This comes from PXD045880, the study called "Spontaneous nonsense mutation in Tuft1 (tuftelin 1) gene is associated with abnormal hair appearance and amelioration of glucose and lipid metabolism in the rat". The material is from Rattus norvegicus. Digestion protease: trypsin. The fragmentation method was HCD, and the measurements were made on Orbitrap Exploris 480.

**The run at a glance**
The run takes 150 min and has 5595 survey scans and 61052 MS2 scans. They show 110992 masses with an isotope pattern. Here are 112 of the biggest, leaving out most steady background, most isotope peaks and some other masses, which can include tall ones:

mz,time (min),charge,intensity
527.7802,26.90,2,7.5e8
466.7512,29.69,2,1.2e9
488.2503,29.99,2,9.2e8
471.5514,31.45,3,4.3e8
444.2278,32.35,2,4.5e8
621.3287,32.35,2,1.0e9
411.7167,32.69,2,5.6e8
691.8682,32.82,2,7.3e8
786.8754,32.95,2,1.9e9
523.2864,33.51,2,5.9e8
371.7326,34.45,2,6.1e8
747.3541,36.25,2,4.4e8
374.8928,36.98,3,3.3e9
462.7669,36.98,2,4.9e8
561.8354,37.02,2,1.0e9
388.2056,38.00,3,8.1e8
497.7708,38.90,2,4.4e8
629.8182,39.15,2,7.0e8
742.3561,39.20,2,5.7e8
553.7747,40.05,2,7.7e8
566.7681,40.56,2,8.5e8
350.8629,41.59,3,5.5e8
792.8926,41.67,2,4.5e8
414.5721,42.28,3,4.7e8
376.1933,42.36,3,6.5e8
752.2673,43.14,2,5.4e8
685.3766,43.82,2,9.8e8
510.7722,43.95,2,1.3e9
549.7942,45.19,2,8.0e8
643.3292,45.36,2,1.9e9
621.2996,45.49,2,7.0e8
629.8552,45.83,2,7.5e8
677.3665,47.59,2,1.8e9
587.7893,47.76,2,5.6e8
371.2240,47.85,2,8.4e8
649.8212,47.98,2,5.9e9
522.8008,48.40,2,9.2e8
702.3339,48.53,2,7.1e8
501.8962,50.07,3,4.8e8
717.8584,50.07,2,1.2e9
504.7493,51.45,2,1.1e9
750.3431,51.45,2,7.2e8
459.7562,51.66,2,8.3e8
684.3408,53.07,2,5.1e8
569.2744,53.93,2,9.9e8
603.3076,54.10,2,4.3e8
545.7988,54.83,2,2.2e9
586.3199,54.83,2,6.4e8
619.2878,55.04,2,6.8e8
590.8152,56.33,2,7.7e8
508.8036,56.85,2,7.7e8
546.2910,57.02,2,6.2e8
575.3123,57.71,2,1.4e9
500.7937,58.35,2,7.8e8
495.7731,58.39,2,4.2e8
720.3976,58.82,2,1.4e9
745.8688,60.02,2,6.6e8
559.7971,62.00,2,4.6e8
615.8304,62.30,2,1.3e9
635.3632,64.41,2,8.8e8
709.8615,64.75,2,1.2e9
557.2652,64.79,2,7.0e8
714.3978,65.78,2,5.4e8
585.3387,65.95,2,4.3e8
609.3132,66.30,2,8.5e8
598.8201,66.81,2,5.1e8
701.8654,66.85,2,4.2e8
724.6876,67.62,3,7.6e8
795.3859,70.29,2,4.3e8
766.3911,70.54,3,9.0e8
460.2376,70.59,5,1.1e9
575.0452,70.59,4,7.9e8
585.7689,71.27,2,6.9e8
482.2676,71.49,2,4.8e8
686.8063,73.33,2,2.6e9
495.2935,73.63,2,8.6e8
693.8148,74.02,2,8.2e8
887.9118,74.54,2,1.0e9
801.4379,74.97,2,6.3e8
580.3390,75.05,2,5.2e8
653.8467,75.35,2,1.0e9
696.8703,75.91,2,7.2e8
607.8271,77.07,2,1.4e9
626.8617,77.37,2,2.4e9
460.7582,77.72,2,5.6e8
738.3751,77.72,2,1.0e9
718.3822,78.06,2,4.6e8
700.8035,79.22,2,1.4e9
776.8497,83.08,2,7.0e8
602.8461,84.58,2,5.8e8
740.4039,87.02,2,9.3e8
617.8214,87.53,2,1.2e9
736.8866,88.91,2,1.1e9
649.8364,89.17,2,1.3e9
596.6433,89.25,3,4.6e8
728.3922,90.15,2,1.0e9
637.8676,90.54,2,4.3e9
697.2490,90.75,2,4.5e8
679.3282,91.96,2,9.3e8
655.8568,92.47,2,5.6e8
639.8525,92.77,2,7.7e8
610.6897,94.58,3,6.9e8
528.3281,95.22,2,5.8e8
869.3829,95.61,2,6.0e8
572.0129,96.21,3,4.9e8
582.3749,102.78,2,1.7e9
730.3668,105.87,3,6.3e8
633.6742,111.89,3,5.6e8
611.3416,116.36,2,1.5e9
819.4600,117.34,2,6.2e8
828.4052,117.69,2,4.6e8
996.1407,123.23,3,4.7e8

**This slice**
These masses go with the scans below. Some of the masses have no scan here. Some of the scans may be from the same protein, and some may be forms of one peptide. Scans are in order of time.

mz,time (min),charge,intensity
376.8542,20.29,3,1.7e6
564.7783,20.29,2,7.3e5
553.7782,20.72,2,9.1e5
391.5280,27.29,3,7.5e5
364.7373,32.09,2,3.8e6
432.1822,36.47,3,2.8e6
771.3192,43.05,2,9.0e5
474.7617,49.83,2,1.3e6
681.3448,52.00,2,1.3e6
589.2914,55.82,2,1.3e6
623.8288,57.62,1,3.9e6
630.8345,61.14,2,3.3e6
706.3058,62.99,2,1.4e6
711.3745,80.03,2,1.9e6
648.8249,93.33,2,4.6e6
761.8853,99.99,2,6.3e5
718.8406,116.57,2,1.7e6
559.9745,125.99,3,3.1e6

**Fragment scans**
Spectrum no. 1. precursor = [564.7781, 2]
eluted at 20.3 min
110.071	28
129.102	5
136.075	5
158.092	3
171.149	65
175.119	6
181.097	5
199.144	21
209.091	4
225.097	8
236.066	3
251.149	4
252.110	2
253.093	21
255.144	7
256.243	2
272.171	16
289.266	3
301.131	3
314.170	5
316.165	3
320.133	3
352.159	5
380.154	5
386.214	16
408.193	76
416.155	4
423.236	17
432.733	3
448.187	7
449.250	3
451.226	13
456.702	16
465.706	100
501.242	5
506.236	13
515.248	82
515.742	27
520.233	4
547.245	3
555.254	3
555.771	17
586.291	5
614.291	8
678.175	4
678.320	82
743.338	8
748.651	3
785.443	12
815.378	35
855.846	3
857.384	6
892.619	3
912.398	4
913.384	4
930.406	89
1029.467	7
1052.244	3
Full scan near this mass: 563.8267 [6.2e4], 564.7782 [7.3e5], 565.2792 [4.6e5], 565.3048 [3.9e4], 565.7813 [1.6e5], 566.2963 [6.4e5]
Putative IDs:
1) VVDHYENPR, 99%
Annotation: Imm-H at 110.07 | Imm-Y at 136.08 | y1-NH3 at 158.09 | a2 at 171.15 | y1 at 175.12 | b2 at 199.14 | internal DH-CO at 225.10 | internal DH at 253.09 | y2-NH3 at 255.14 | y2 at 272.17 | internal HY at 301.13 | b3 at 314.17 | internal VDH at 352.16 | y3 at 386.21 | y6²⁺ at 408.19 | internal DHY at 416.16 | a4 at 423.24 | b4 at 451.23 | y7-H2O²⁺ at 456.70 | y7²⁺ at 465.71 | y8-H2O²⁺ at 506.24 | prec-H2O²⁺ at 555.77 | b5 at 614.29 | y5 at 678.32 | b6 at 743.34 | y6 at 815.38 | b7 at 857.38 | y7-H2O at 912.40 | y7-NH3 at 913.38 | y7 at 930.41 | y8 at 1029.47

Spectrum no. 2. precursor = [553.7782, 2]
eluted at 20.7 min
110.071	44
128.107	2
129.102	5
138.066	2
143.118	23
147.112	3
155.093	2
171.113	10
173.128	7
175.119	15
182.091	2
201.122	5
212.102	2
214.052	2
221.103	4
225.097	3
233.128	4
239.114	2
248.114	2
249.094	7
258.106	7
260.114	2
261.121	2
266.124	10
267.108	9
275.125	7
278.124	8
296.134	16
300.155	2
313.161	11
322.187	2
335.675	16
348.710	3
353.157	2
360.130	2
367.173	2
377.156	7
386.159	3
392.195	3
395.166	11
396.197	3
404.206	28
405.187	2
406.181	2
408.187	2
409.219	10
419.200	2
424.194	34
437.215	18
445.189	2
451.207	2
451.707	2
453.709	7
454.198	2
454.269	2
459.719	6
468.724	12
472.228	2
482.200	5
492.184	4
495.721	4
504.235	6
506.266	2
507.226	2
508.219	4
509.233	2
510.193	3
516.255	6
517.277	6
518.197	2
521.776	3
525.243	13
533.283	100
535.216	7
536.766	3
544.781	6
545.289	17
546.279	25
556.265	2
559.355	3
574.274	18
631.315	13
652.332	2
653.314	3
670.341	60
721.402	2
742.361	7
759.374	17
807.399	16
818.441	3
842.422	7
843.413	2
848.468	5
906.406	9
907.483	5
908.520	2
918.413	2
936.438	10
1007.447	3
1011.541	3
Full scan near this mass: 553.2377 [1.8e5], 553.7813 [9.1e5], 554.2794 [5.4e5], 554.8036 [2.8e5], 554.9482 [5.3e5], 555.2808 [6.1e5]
Putative IDs:
1) GIEHHPNFR, 99%
Annotation: Imm-H at 110.07 | a2 at 143.12 | b2 at 171.11 | y1 at 175.12 | internal PN at 212.10 | internal EH-CO at 239.11 | internal EH at 267.11 | internal HH at 275.13 | b3 at 300.16 | y2 at 322.19 | y5²⁺ at 335.68 | y6²⁺ at 404.21 | a4 at 409.22 | b4-H2O at 419.20 | b4 at 437.22 | y7-H2O²⁺ at 459.72 | y7²⁺ at 468.72 | y4-NH3 at 516.26 | y4 at 533.28 | a5 at 546.28 | b5-H2O at 556.27 | b5 at 574.27 | b6-H2O at 653.31 | y5 at 670.34 | y6 at 807.40 | y7 at 936.44

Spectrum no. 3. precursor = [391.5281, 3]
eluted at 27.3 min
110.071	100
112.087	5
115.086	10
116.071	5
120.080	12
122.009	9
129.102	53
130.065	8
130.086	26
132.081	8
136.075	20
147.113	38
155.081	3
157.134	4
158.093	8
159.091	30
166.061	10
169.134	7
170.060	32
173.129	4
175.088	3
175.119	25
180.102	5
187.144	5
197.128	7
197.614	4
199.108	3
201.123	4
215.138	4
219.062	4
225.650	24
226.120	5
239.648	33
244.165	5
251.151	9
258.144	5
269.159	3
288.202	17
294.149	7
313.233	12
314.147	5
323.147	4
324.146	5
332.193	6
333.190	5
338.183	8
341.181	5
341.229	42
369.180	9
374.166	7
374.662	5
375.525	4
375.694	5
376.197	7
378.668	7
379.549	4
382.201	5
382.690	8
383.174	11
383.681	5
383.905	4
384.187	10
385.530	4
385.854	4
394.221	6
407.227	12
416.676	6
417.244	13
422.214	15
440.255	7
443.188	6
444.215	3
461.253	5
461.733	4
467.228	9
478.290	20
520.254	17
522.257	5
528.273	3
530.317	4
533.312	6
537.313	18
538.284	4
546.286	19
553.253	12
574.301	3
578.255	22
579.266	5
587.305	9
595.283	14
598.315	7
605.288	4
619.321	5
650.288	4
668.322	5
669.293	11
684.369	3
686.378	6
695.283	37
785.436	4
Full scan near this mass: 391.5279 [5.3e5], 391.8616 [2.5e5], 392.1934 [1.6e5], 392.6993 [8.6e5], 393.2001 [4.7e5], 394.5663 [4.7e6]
Putative IDs:
1) RLAHC[Methylthio]EELR, 99%
Annotation: Imm-H at 110.07 | Imm-R-NH3 at 112.09 | y1-NH3 at 158.09 | y1 at 175.12 | b4²⁺ at 239.65 | y2 at 288.20 | a3 at 313.23 | b5²⁺ at 314.15 | b3 at 341.23 | b6²⁺ at 378.67 | prec-NH3³⁺ at 385.85 | y6²⁺ at 416.68 | y3 at 417.24 | b7²⁺ at 443.19 | b4 at 478.29 | y4-H2O at 528.27 | y4 at 546.29 | y5 at 695.28

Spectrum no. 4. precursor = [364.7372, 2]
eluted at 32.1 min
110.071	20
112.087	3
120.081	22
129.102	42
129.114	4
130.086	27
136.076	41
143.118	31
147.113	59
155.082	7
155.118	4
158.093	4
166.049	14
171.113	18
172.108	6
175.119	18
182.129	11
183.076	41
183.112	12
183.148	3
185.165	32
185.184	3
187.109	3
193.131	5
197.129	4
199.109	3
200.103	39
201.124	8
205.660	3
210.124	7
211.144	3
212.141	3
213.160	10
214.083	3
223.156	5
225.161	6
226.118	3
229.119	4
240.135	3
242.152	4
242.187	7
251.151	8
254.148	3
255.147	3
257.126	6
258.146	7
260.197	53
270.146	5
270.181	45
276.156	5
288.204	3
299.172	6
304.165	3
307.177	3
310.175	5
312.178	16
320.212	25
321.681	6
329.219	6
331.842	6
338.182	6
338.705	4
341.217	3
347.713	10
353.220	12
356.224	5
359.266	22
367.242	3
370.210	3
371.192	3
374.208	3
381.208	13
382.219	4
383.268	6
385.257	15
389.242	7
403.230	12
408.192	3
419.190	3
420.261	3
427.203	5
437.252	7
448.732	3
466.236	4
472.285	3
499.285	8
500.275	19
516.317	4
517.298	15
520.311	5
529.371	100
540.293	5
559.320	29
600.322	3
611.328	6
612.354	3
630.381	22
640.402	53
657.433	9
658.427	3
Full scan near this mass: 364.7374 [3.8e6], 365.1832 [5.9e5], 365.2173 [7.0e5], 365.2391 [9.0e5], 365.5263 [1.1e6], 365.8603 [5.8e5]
Putative IDs:
1) AQGIVLK, 99%
Annotation: y1-H2O at 129.10 | y1-NH3 at 130.09 | y1 at 147.11 | a2 at 172.11 | b2-NH3 at 183.08 | b2 at 200.10 | y2-H2O at 242.19 | b3 at 257.13 | y2 at 260.20 | internal GIV at 270.18 | internal QGI at 299.17 | y6²⁺ at 329.22 | prec-NH3²⁺ at 356.22 | y3 at 359.27 | b4 at 370.21 | internal GIVL at 383.27 | y5 at 529.37 | y6-NH3 at 640.40 | y6 at 657.43

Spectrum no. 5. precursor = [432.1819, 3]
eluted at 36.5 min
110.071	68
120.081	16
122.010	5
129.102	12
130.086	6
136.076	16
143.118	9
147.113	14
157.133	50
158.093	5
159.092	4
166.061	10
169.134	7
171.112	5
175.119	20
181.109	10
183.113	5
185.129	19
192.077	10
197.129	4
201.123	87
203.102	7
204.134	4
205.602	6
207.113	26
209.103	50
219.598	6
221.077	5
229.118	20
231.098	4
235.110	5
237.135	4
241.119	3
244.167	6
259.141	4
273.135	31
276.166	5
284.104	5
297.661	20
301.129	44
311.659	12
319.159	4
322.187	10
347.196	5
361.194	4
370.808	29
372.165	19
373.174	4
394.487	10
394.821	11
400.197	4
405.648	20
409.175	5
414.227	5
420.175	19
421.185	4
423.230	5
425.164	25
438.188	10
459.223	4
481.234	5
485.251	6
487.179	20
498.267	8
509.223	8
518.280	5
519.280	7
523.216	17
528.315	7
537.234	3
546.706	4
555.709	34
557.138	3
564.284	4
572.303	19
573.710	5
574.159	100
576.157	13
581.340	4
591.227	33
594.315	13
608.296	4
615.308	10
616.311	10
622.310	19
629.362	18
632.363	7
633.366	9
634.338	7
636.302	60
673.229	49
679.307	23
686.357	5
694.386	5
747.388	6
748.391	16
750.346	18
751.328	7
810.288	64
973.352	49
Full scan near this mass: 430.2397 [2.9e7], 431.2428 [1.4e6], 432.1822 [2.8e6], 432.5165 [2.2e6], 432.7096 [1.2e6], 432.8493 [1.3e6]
Putative IDs:
1) LAHYHVC[Methylthio]C[Methylthio]TR, 99%
Annotation: Imm-H at 110.07 | Imm-Y at 136.08 | a2 at 157.13 | y1-NH3 at 158.09 | y1 at 175.12 | internal AH-CO at 181.11 | b2 at 185.13 | internal AH at 209.10 | internal HV at 237.14 | y2-NH3 at 259.14 | internal HY-CO at 273.14 | y2 at 276.17 | internal HY at 301.13 | b5²⁺ at 311.66 | b3 at 322.19 | b6²⁺ at 361.19 | y8³⁺ at 370.81 | internal AHY at 372.17 | y9³⁺ at 394.49 | y9³⁺ M+1 at 394.82 | internal YHV at 400.20 | y6²⁺ at 405.65 | y3 at 425.16 | internal HYH at 438.19 | b4 at 485.25 | y7²⁺ at 487.18 | internal AHYH at 509.22 | y8-H2O²⁺ at 546.71 | y8²⁺ at 555.71 | y4-NH3 at 557.14 | y4 at 574.16 | y9²⁺ at 591.23 | a5 at 594.32 | b5 at 622.31 | y5 at 673.23 | y6 at 810.29 | y7 at 973.35

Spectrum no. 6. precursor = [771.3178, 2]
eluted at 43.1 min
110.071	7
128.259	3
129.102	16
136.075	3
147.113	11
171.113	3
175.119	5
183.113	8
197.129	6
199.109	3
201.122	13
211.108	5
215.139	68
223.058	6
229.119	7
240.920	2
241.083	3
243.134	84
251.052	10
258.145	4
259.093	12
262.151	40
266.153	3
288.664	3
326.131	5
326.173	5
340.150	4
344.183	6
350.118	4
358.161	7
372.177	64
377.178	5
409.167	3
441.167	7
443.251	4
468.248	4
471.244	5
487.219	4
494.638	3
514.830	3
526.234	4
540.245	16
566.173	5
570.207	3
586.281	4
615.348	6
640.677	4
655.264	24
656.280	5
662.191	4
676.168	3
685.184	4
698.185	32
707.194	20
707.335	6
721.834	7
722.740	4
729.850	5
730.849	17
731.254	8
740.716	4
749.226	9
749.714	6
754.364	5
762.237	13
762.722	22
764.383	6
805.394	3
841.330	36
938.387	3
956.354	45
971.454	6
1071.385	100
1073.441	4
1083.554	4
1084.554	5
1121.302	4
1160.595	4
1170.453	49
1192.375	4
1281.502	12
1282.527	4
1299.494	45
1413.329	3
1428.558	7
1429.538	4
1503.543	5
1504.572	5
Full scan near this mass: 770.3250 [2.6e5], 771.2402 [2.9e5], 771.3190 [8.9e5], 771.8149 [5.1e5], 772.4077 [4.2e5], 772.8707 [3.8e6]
Putative IDs:
1) LEEVDDADDYDSR, 99%
Annotation: Imm-Y at 136.08 | y1 at 175.12 | internal EV-CO at 201.12 | internal EV-H2O at 211.11 | a2 at 215.14 | internal EV at 229.12 | internal EE-H2O at 241.08 | b2 at 243.13 | internal EE at 259.09 | y2 at 262.15 | internal EEV-H2O at 340.15 | a3 at 344.18 | internal EEV at 358.16 | b3 at 372.18 | y3 at 377.18 | a4 at 443.25 | b4 at 471.24 | y4 at 540.25 | y5 at 655.26 | y7 at 841.33 | y8 at 956.35 | y9 at 1071.39 | y10 at 1170.45 | y11 at 1299.49

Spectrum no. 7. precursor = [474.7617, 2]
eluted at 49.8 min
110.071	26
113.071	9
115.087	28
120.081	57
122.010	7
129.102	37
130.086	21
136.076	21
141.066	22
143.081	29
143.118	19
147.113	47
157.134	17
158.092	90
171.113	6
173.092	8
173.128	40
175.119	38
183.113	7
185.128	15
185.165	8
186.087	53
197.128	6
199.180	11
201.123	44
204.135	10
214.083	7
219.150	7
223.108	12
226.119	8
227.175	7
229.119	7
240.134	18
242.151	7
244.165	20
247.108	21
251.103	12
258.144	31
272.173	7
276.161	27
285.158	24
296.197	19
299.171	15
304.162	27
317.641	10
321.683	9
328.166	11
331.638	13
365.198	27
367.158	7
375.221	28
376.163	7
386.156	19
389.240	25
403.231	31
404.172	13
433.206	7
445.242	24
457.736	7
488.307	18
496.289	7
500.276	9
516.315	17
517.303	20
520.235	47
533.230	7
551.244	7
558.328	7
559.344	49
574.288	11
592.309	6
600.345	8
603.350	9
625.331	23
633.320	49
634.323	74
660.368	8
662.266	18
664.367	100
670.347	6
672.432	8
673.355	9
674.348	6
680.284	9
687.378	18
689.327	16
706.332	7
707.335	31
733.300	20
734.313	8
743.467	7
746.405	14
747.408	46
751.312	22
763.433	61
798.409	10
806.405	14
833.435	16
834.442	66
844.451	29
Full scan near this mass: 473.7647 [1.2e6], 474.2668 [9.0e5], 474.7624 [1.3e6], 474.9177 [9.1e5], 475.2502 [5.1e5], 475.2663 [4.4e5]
Putative IDs:
1) NAVFQLEK, 99%
Annotation: Imm-F at 120.08 | y1-H2O at 129.10 | y1-NH3 at 130.09 | y1 at 147.11 | a2 at 158.09 | b2 at 186.09 | y2-H2O at 258.14 | y2 at 276.16 | b3 at 285.16 | y3 at 389.24 | y4-NH3 at 500.28 | y4 at 517.30 | y5 at 664.37 | y6-NH3 at 746.41 | y6 at 763.43
Probable second peptide in the scan: EHHFEAIALVEK (3+), giving y3 at 375.22 | y4 at 488.31 | y5 at 559.34 | y6 at 672.43 | b5 at 680.28 | y7 at 743.47 | b6 at 751.31

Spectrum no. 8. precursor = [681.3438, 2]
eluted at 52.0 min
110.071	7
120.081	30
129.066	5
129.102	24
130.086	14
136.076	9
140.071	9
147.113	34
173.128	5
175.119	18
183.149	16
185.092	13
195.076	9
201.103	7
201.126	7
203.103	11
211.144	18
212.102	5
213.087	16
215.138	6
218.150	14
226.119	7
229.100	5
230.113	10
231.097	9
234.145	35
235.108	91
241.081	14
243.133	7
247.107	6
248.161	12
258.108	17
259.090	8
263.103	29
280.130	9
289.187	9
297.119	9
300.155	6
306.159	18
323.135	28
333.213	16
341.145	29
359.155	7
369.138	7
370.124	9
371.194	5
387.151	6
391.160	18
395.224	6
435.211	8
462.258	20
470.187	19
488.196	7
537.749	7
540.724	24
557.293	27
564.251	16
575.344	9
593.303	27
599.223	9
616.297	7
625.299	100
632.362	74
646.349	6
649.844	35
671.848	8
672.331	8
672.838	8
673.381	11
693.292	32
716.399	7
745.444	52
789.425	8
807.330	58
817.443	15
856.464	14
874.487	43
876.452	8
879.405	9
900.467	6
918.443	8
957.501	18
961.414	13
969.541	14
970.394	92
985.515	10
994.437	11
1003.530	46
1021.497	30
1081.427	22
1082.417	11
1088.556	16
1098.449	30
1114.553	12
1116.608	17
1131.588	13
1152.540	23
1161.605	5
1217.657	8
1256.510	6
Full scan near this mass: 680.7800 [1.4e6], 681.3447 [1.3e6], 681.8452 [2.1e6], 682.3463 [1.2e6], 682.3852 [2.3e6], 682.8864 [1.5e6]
Putative IDs:
1) ETQEELGLEVSK, 99%
Annotation: y1-H2O at 129.10 | y1-NH3 at 130.09 | y1 at 147.11 | a2 at 203.10 | b2-H2O at 213.09 | b2 at 231.10 | y2 at 234.15 | internal ELG at 300.16 | y3 at 333.21 | b3-H2O at 341.15 | b3 at 359.16 | internal QEE-H2O at 369.14 | internal QEE at 387.15 | y4 at 462.26 | b4-H2O at 470.19 | b4 at 488.20 | y10-H2O²⁺ at 557.29 | y5 at 575.34 | y6 at 632.36 | prec-H2O²⁺ at 672.33 | prec-H2O²⁺ M+1 at 672.84 | y7 at 745.44 | y8 at 874.49 | y9-H2O at 985.52 | y9 at 1003.53 | y10-NH3 at 1114.55 | y10 at 1131.59
Probable second peptide in the scan: DFQYNEEEMR (2+), giving y1 at 175.12 | b2 at 263.10 | y2 at 306.16 | b3 at 391.16 | y6 at 807.33 | y7 at 970.39 | y8 at 1098.45

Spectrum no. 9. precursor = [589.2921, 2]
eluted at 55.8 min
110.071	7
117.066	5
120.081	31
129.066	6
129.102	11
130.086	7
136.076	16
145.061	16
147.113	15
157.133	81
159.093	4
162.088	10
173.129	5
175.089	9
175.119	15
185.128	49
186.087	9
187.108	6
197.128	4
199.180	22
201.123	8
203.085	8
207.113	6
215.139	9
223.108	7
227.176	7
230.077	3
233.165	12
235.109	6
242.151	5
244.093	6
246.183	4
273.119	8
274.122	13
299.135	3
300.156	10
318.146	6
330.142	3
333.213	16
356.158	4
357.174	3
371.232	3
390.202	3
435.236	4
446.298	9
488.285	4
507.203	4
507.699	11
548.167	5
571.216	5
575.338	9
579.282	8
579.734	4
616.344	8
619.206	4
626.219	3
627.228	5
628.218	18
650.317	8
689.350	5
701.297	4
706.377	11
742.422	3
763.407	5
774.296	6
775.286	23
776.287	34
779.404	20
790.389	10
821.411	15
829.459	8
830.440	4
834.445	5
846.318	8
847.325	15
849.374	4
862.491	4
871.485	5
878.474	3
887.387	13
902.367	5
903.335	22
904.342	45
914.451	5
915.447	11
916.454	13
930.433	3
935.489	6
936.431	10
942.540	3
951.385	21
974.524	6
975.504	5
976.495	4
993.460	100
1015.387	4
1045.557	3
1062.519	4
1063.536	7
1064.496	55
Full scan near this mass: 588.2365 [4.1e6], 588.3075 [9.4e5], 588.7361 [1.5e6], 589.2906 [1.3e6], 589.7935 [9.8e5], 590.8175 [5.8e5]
Putative IDs:
1) LAGDDMEISVK, 99%
Annotation: y1-H2O at 129.10 | y1-NH3 at 130.09 | y1 at 147.11 | a2 at 157.13 | b2 at 185.13 | b3 at 242.15 | internal AGD at 244.09 | y2 at 246.18 | y3 at 333.21 | b4 at 357.17 | y4 at 446.30 | y5 at 575.34 | y6-NH3 at 689.35 | y6 at 706.38 | y7 at 821.41 | y8 at 936.43 | y9 at 993.46 | y10 at 1064.50

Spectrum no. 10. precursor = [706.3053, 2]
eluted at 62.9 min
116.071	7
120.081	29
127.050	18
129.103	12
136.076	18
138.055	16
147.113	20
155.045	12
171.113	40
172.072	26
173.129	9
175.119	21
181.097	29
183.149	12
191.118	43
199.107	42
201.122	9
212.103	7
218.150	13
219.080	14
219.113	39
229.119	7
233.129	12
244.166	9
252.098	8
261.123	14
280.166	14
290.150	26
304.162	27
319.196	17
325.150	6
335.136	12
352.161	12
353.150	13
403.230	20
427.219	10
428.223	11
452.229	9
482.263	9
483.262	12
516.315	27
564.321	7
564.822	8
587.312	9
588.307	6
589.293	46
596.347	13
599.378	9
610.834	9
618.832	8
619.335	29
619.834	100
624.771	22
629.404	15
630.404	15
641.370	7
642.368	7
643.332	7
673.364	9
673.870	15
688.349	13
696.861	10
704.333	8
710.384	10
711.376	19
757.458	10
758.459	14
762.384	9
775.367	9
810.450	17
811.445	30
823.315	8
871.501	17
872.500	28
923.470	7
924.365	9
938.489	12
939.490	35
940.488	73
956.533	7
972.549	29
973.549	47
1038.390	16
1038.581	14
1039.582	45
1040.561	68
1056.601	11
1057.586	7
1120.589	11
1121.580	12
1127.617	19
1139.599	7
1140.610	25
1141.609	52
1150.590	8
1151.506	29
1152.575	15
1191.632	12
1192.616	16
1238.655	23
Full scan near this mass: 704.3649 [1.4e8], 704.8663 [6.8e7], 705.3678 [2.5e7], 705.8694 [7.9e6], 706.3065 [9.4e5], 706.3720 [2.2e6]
Putative IDs:
1) YPLNC[Methylthio]ADPTSER, 90%
Annotation: Imm-Y at 136.08 | y1 at 175.12 | a2 at 233.13 | b2 at 261.12 | y2 at 304.16 | y5 at 589.29 | y11²⁺ at 624.77 | y6 at 704.33 | y7 at 775.37 | b7 at 823.32 | y8 at 924.37 | y9 at 1038.39

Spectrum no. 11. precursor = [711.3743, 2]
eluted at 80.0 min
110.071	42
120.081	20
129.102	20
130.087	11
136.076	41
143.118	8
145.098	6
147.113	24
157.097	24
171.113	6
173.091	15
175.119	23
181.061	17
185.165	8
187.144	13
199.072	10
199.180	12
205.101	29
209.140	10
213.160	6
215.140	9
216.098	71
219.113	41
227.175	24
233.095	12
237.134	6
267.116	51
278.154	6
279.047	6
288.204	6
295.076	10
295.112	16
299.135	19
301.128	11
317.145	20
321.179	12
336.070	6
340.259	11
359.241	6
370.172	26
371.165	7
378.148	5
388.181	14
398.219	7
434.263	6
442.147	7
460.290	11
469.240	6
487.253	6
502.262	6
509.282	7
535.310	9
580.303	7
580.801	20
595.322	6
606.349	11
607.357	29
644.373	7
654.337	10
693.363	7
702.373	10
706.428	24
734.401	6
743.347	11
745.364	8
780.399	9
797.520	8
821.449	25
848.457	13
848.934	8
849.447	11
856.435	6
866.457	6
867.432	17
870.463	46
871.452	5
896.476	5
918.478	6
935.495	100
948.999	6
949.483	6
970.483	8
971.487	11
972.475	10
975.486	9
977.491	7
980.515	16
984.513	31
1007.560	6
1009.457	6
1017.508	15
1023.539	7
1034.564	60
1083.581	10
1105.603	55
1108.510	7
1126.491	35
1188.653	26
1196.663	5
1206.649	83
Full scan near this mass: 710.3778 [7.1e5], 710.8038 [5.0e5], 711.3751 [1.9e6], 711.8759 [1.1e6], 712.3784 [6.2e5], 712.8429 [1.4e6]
Putative IDs:
1) SQTAVNDVFTALR, 99%
Annotation: Imm-F at 120.08 | internal AV-CO at 143.12 | internal TA-CO at 145.10 | internal AV at 171.11 | internal TA at 173.09 | y1 at 175.12 | b2-NH3 at 199.07 | b2 at 216.10 | y2 at 288.20 | b3-H2O at 299.14 | b3 at 317.15 | y3 at 359.24 | b4-H2O at 370.17 | b4 at 388.18 | y4 at 460.29 | b5-H2O at 469.24 | b5 at 487.25 | y5 at 607.36 | prec-H2O²⁺ at 702.37 | y6 at 706.43 | y7 at 821.45 | y8-NH3 at 918.48 | y8 at 935.50 | y9 at 1034.56 | y10 at 1105.60 | y11 at 1206.65

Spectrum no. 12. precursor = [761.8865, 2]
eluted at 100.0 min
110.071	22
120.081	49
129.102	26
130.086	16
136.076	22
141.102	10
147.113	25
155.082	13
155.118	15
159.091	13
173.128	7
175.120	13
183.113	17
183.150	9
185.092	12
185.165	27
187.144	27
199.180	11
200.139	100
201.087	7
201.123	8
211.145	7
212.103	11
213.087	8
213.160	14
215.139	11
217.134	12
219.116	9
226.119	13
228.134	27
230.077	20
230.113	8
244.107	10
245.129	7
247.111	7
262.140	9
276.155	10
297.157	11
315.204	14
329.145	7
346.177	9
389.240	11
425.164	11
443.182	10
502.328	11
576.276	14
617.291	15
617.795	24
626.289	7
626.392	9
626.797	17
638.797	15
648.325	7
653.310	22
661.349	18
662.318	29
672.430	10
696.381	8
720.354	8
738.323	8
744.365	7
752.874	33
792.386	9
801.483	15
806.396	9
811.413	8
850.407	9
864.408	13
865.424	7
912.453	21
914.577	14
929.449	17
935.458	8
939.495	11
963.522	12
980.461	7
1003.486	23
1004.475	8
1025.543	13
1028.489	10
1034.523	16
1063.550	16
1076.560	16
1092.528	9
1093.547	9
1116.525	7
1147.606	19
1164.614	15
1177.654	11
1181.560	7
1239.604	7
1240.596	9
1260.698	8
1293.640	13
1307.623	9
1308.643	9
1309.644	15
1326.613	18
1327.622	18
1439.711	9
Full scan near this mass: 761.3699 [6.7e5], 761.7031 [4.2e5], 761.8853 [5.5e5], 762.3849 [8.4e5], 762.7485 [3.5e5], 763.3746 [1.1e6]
Putative IDs:
1) QTETC[Methylthio]LEAVLLEK, 90%
Annotation: y1-H2O at 129.10 | y1-NH3 at 130.09 | y1 at 147.11 | b2-H2O at 212.10 | b2-NH3 at 213.09 | b2 at 230.11 | y2 at 276.16 | y3 at 389.24 | b4-NH3 at 443.18 | y4 at 502.33 | y6 at 672.43 | prec-H2O²⁺ at 752.87 | y7 at 801.48 | y9 at 1063.55 | b10-H2O at 1116.53 | y10 at 1164.61 | y11 at 1293.64

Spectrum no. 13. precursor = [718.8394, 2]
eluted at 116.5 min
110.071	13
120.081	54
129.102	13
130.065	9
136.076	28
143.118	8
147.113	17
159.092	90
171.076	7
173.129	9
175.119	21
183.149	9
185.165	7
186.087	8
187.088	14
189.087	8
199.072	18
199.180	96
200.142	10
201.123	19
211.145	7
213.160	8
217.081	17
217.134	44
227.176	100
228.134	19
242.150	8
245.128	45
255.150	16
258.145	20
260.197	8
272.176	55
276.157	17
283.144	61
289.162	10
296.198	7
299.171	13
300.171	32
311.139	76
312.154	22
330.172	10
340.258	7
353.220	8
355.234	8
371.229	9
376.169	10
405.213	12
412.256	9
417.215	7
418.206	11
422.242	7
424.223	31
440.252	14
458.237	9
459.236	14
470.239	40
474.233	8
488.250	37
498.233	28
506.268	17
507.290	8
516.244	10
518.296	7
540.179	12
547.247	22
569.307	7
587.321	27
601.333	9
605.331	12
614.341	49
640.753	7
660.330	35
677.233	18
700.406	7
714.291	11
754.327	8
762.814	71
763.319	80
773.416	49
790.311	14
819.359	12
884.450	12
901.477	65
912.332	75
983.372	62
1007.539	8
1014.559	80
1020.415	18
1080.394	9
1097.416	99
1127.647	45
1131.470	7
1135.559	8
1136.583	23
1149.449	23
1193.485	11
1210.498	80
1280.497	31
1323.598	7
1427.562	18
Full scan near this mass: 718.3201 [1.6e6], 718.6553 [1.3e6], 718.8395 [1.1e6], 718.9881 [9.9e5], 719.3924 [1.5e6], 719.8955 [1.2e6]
Putative IDs:
1) ILLNAC[Methylthio]C[Methylthio]PGWVR, 99%
Annotation: Imm-W at 159.09 | y1 at 175.12 | a2 at 199.18 | b2 at 227.18 | internal LNA at 299.17 | b3 at 340.26 | internal LLNA at 412.26 | y5 at 614.34 | y7 at 912.33 | y8 at 983.37 | y9-NH3 at 1080.39 | y9 at 1097.42 | y10 at 1210.50
Probable second peptide in the scan: FYIIQLLEEGGR (2+), giving y3 at 289.16 | b2 at 311.14 | y4 at 418.21 | b3 at 424.22 | y5 at 547.25 | y6 at 660.33 | y7 at 773.42 | y8 at 901.48 | y9 at 1014.56 | y10 at 1127.65

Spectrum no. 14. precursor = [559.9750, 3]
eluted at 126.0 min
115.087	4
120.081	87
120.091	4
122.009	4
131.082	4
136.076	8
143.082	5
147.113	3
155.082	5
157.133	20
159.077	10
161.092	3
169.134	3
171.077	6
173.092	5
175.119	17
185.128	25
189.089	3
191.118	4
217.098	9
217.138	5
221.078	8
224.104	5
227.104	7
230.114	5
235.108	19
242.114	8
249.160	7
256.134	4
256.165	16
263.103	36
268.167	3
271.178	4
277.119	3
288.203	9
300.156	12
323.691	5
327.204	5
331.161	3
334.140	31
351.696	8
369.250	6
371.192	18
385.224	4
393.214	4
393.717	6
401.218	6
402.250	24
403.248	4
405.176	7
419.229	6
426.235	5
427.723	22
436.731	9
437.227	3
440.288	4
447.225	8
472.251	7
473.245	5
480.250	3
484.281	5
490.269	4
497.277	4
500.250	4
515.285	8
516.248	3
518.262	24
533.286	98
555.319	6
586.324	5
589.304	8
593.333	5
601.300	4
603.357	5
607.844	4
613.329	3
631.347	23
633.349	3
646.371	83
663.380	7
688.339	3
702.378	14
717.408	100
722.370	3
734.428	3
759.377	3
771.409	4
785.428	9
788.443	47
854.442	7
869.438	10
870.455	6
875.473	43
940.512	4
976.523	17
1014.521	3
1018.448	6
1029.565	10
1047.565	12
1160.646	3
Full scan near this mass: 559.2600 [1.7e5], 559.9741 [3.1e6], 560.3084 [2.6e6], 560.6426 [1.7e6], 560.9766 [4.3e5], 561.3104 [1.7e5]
Putative IDs:
1) FDALALATSAALMNIR, 99%
Annotation: internal AA-CO at 115.09 | Imm-F at 120.08 | internal SA-CO at 131.08 | internal AA at 143.08 | internal AT-H2O at 155.08 | internal AL-CO at 157.13 | internal SA at 159.08 | internal TS-CO at 161.09 | internal TS-H2O at 171.08 | internal AT at 173.09 | y1 at 175.12 | internal AL at 185.13 | internal TS at 189.09 | internal SAA at 230.11 | a2 at 235.11 | internal ALA at 256.17 | b2 at 263.10 | y2-NH3 at 271.18 | y2 at 288.20 | internal DAL at 300.16 | y5²⁺ at 323.69 | internal ATSA at 331.16 | b3 at 334.14 | internal ALAL at 369.25 | internal DALA at 371.19 | y3-NH3 at 385.22 | y3 at 402.25 | a4 at 419.23 | b4 at 447.23 | y9-NH3²⁺ at 480.25 | a5 at 490.27 | b5-H2O at 500.25 | y10-H2O²⁺ at 515.29 | b5 at 518.26 | y4 at 533.29 | b6-H2O at 613.33 | b6 at 631.35 | y5 at 646.37 | b7 at 702.38 | y6 at 717.41 | b8-H2O at 785.43 | y7 at 788.44 | y8 at 875.47 | y9 at 976.52 | b11-H2O at 1014.52 | y10 at 1047.57 | y11 at 1160.65

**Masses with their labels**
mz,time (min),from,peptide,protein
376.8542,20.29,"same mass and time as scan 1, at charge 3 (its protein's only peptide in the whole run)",VVDHYENPR,Iscu (rests on one peptide)
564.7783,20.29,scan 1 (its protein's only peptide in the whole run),VVDHYENPR,Iscu (rests on one peptide)
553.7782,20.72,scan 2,GIEHHPNFR,Gne
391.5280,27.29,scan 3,RLAHC[Methylthio]EELR,Eif5b
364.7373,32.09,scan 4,AQGIVLK,Arpc5l
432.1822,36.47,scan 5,LAHYHVC[Methylthio]C[Methylthio]TR,Gne
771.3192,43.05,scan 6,LEEVDDADDYDSR,Capn1
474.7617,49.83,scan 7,NAVFQLEK,Uba6
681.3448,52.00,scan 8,ETQEELGLEVSK,Nudt8
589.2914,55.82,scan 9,LAGDDMEISVK,Capn1
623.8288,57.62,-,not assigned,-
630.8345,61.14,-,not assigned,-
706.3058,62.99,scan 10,YPLNC[Methylthio]ADPTSER,Ptpn11
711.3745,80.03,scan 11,SQTAVNDVFTALR,Scfd2
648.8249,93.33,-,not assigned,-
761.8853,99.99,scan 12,QTETC[Methylthio]LEAVLLEK,Psmg1
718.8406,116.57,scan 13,ILLNAC[Methylthio]C[Methylthio]PGWVR,Cbr1
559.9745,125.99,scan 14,FDALALATSAALMNIR,Gne

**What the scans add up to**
- Scans 2, 5 and 14: 3 peptides of Bifunctional UDP-N-acetylglucosamine 2-epimerase/N-acetylmannosamine kinase (Gne, O35826). These scans cover residues 114-129, 153-162 and 269-277 of its 722 residues.
- Scans 6 and 9: 2 peptides of Calpain-1 catalytic subunit (Capn1, P97571). These scans cover residues 401-413 and 553-563 of its 713 residues.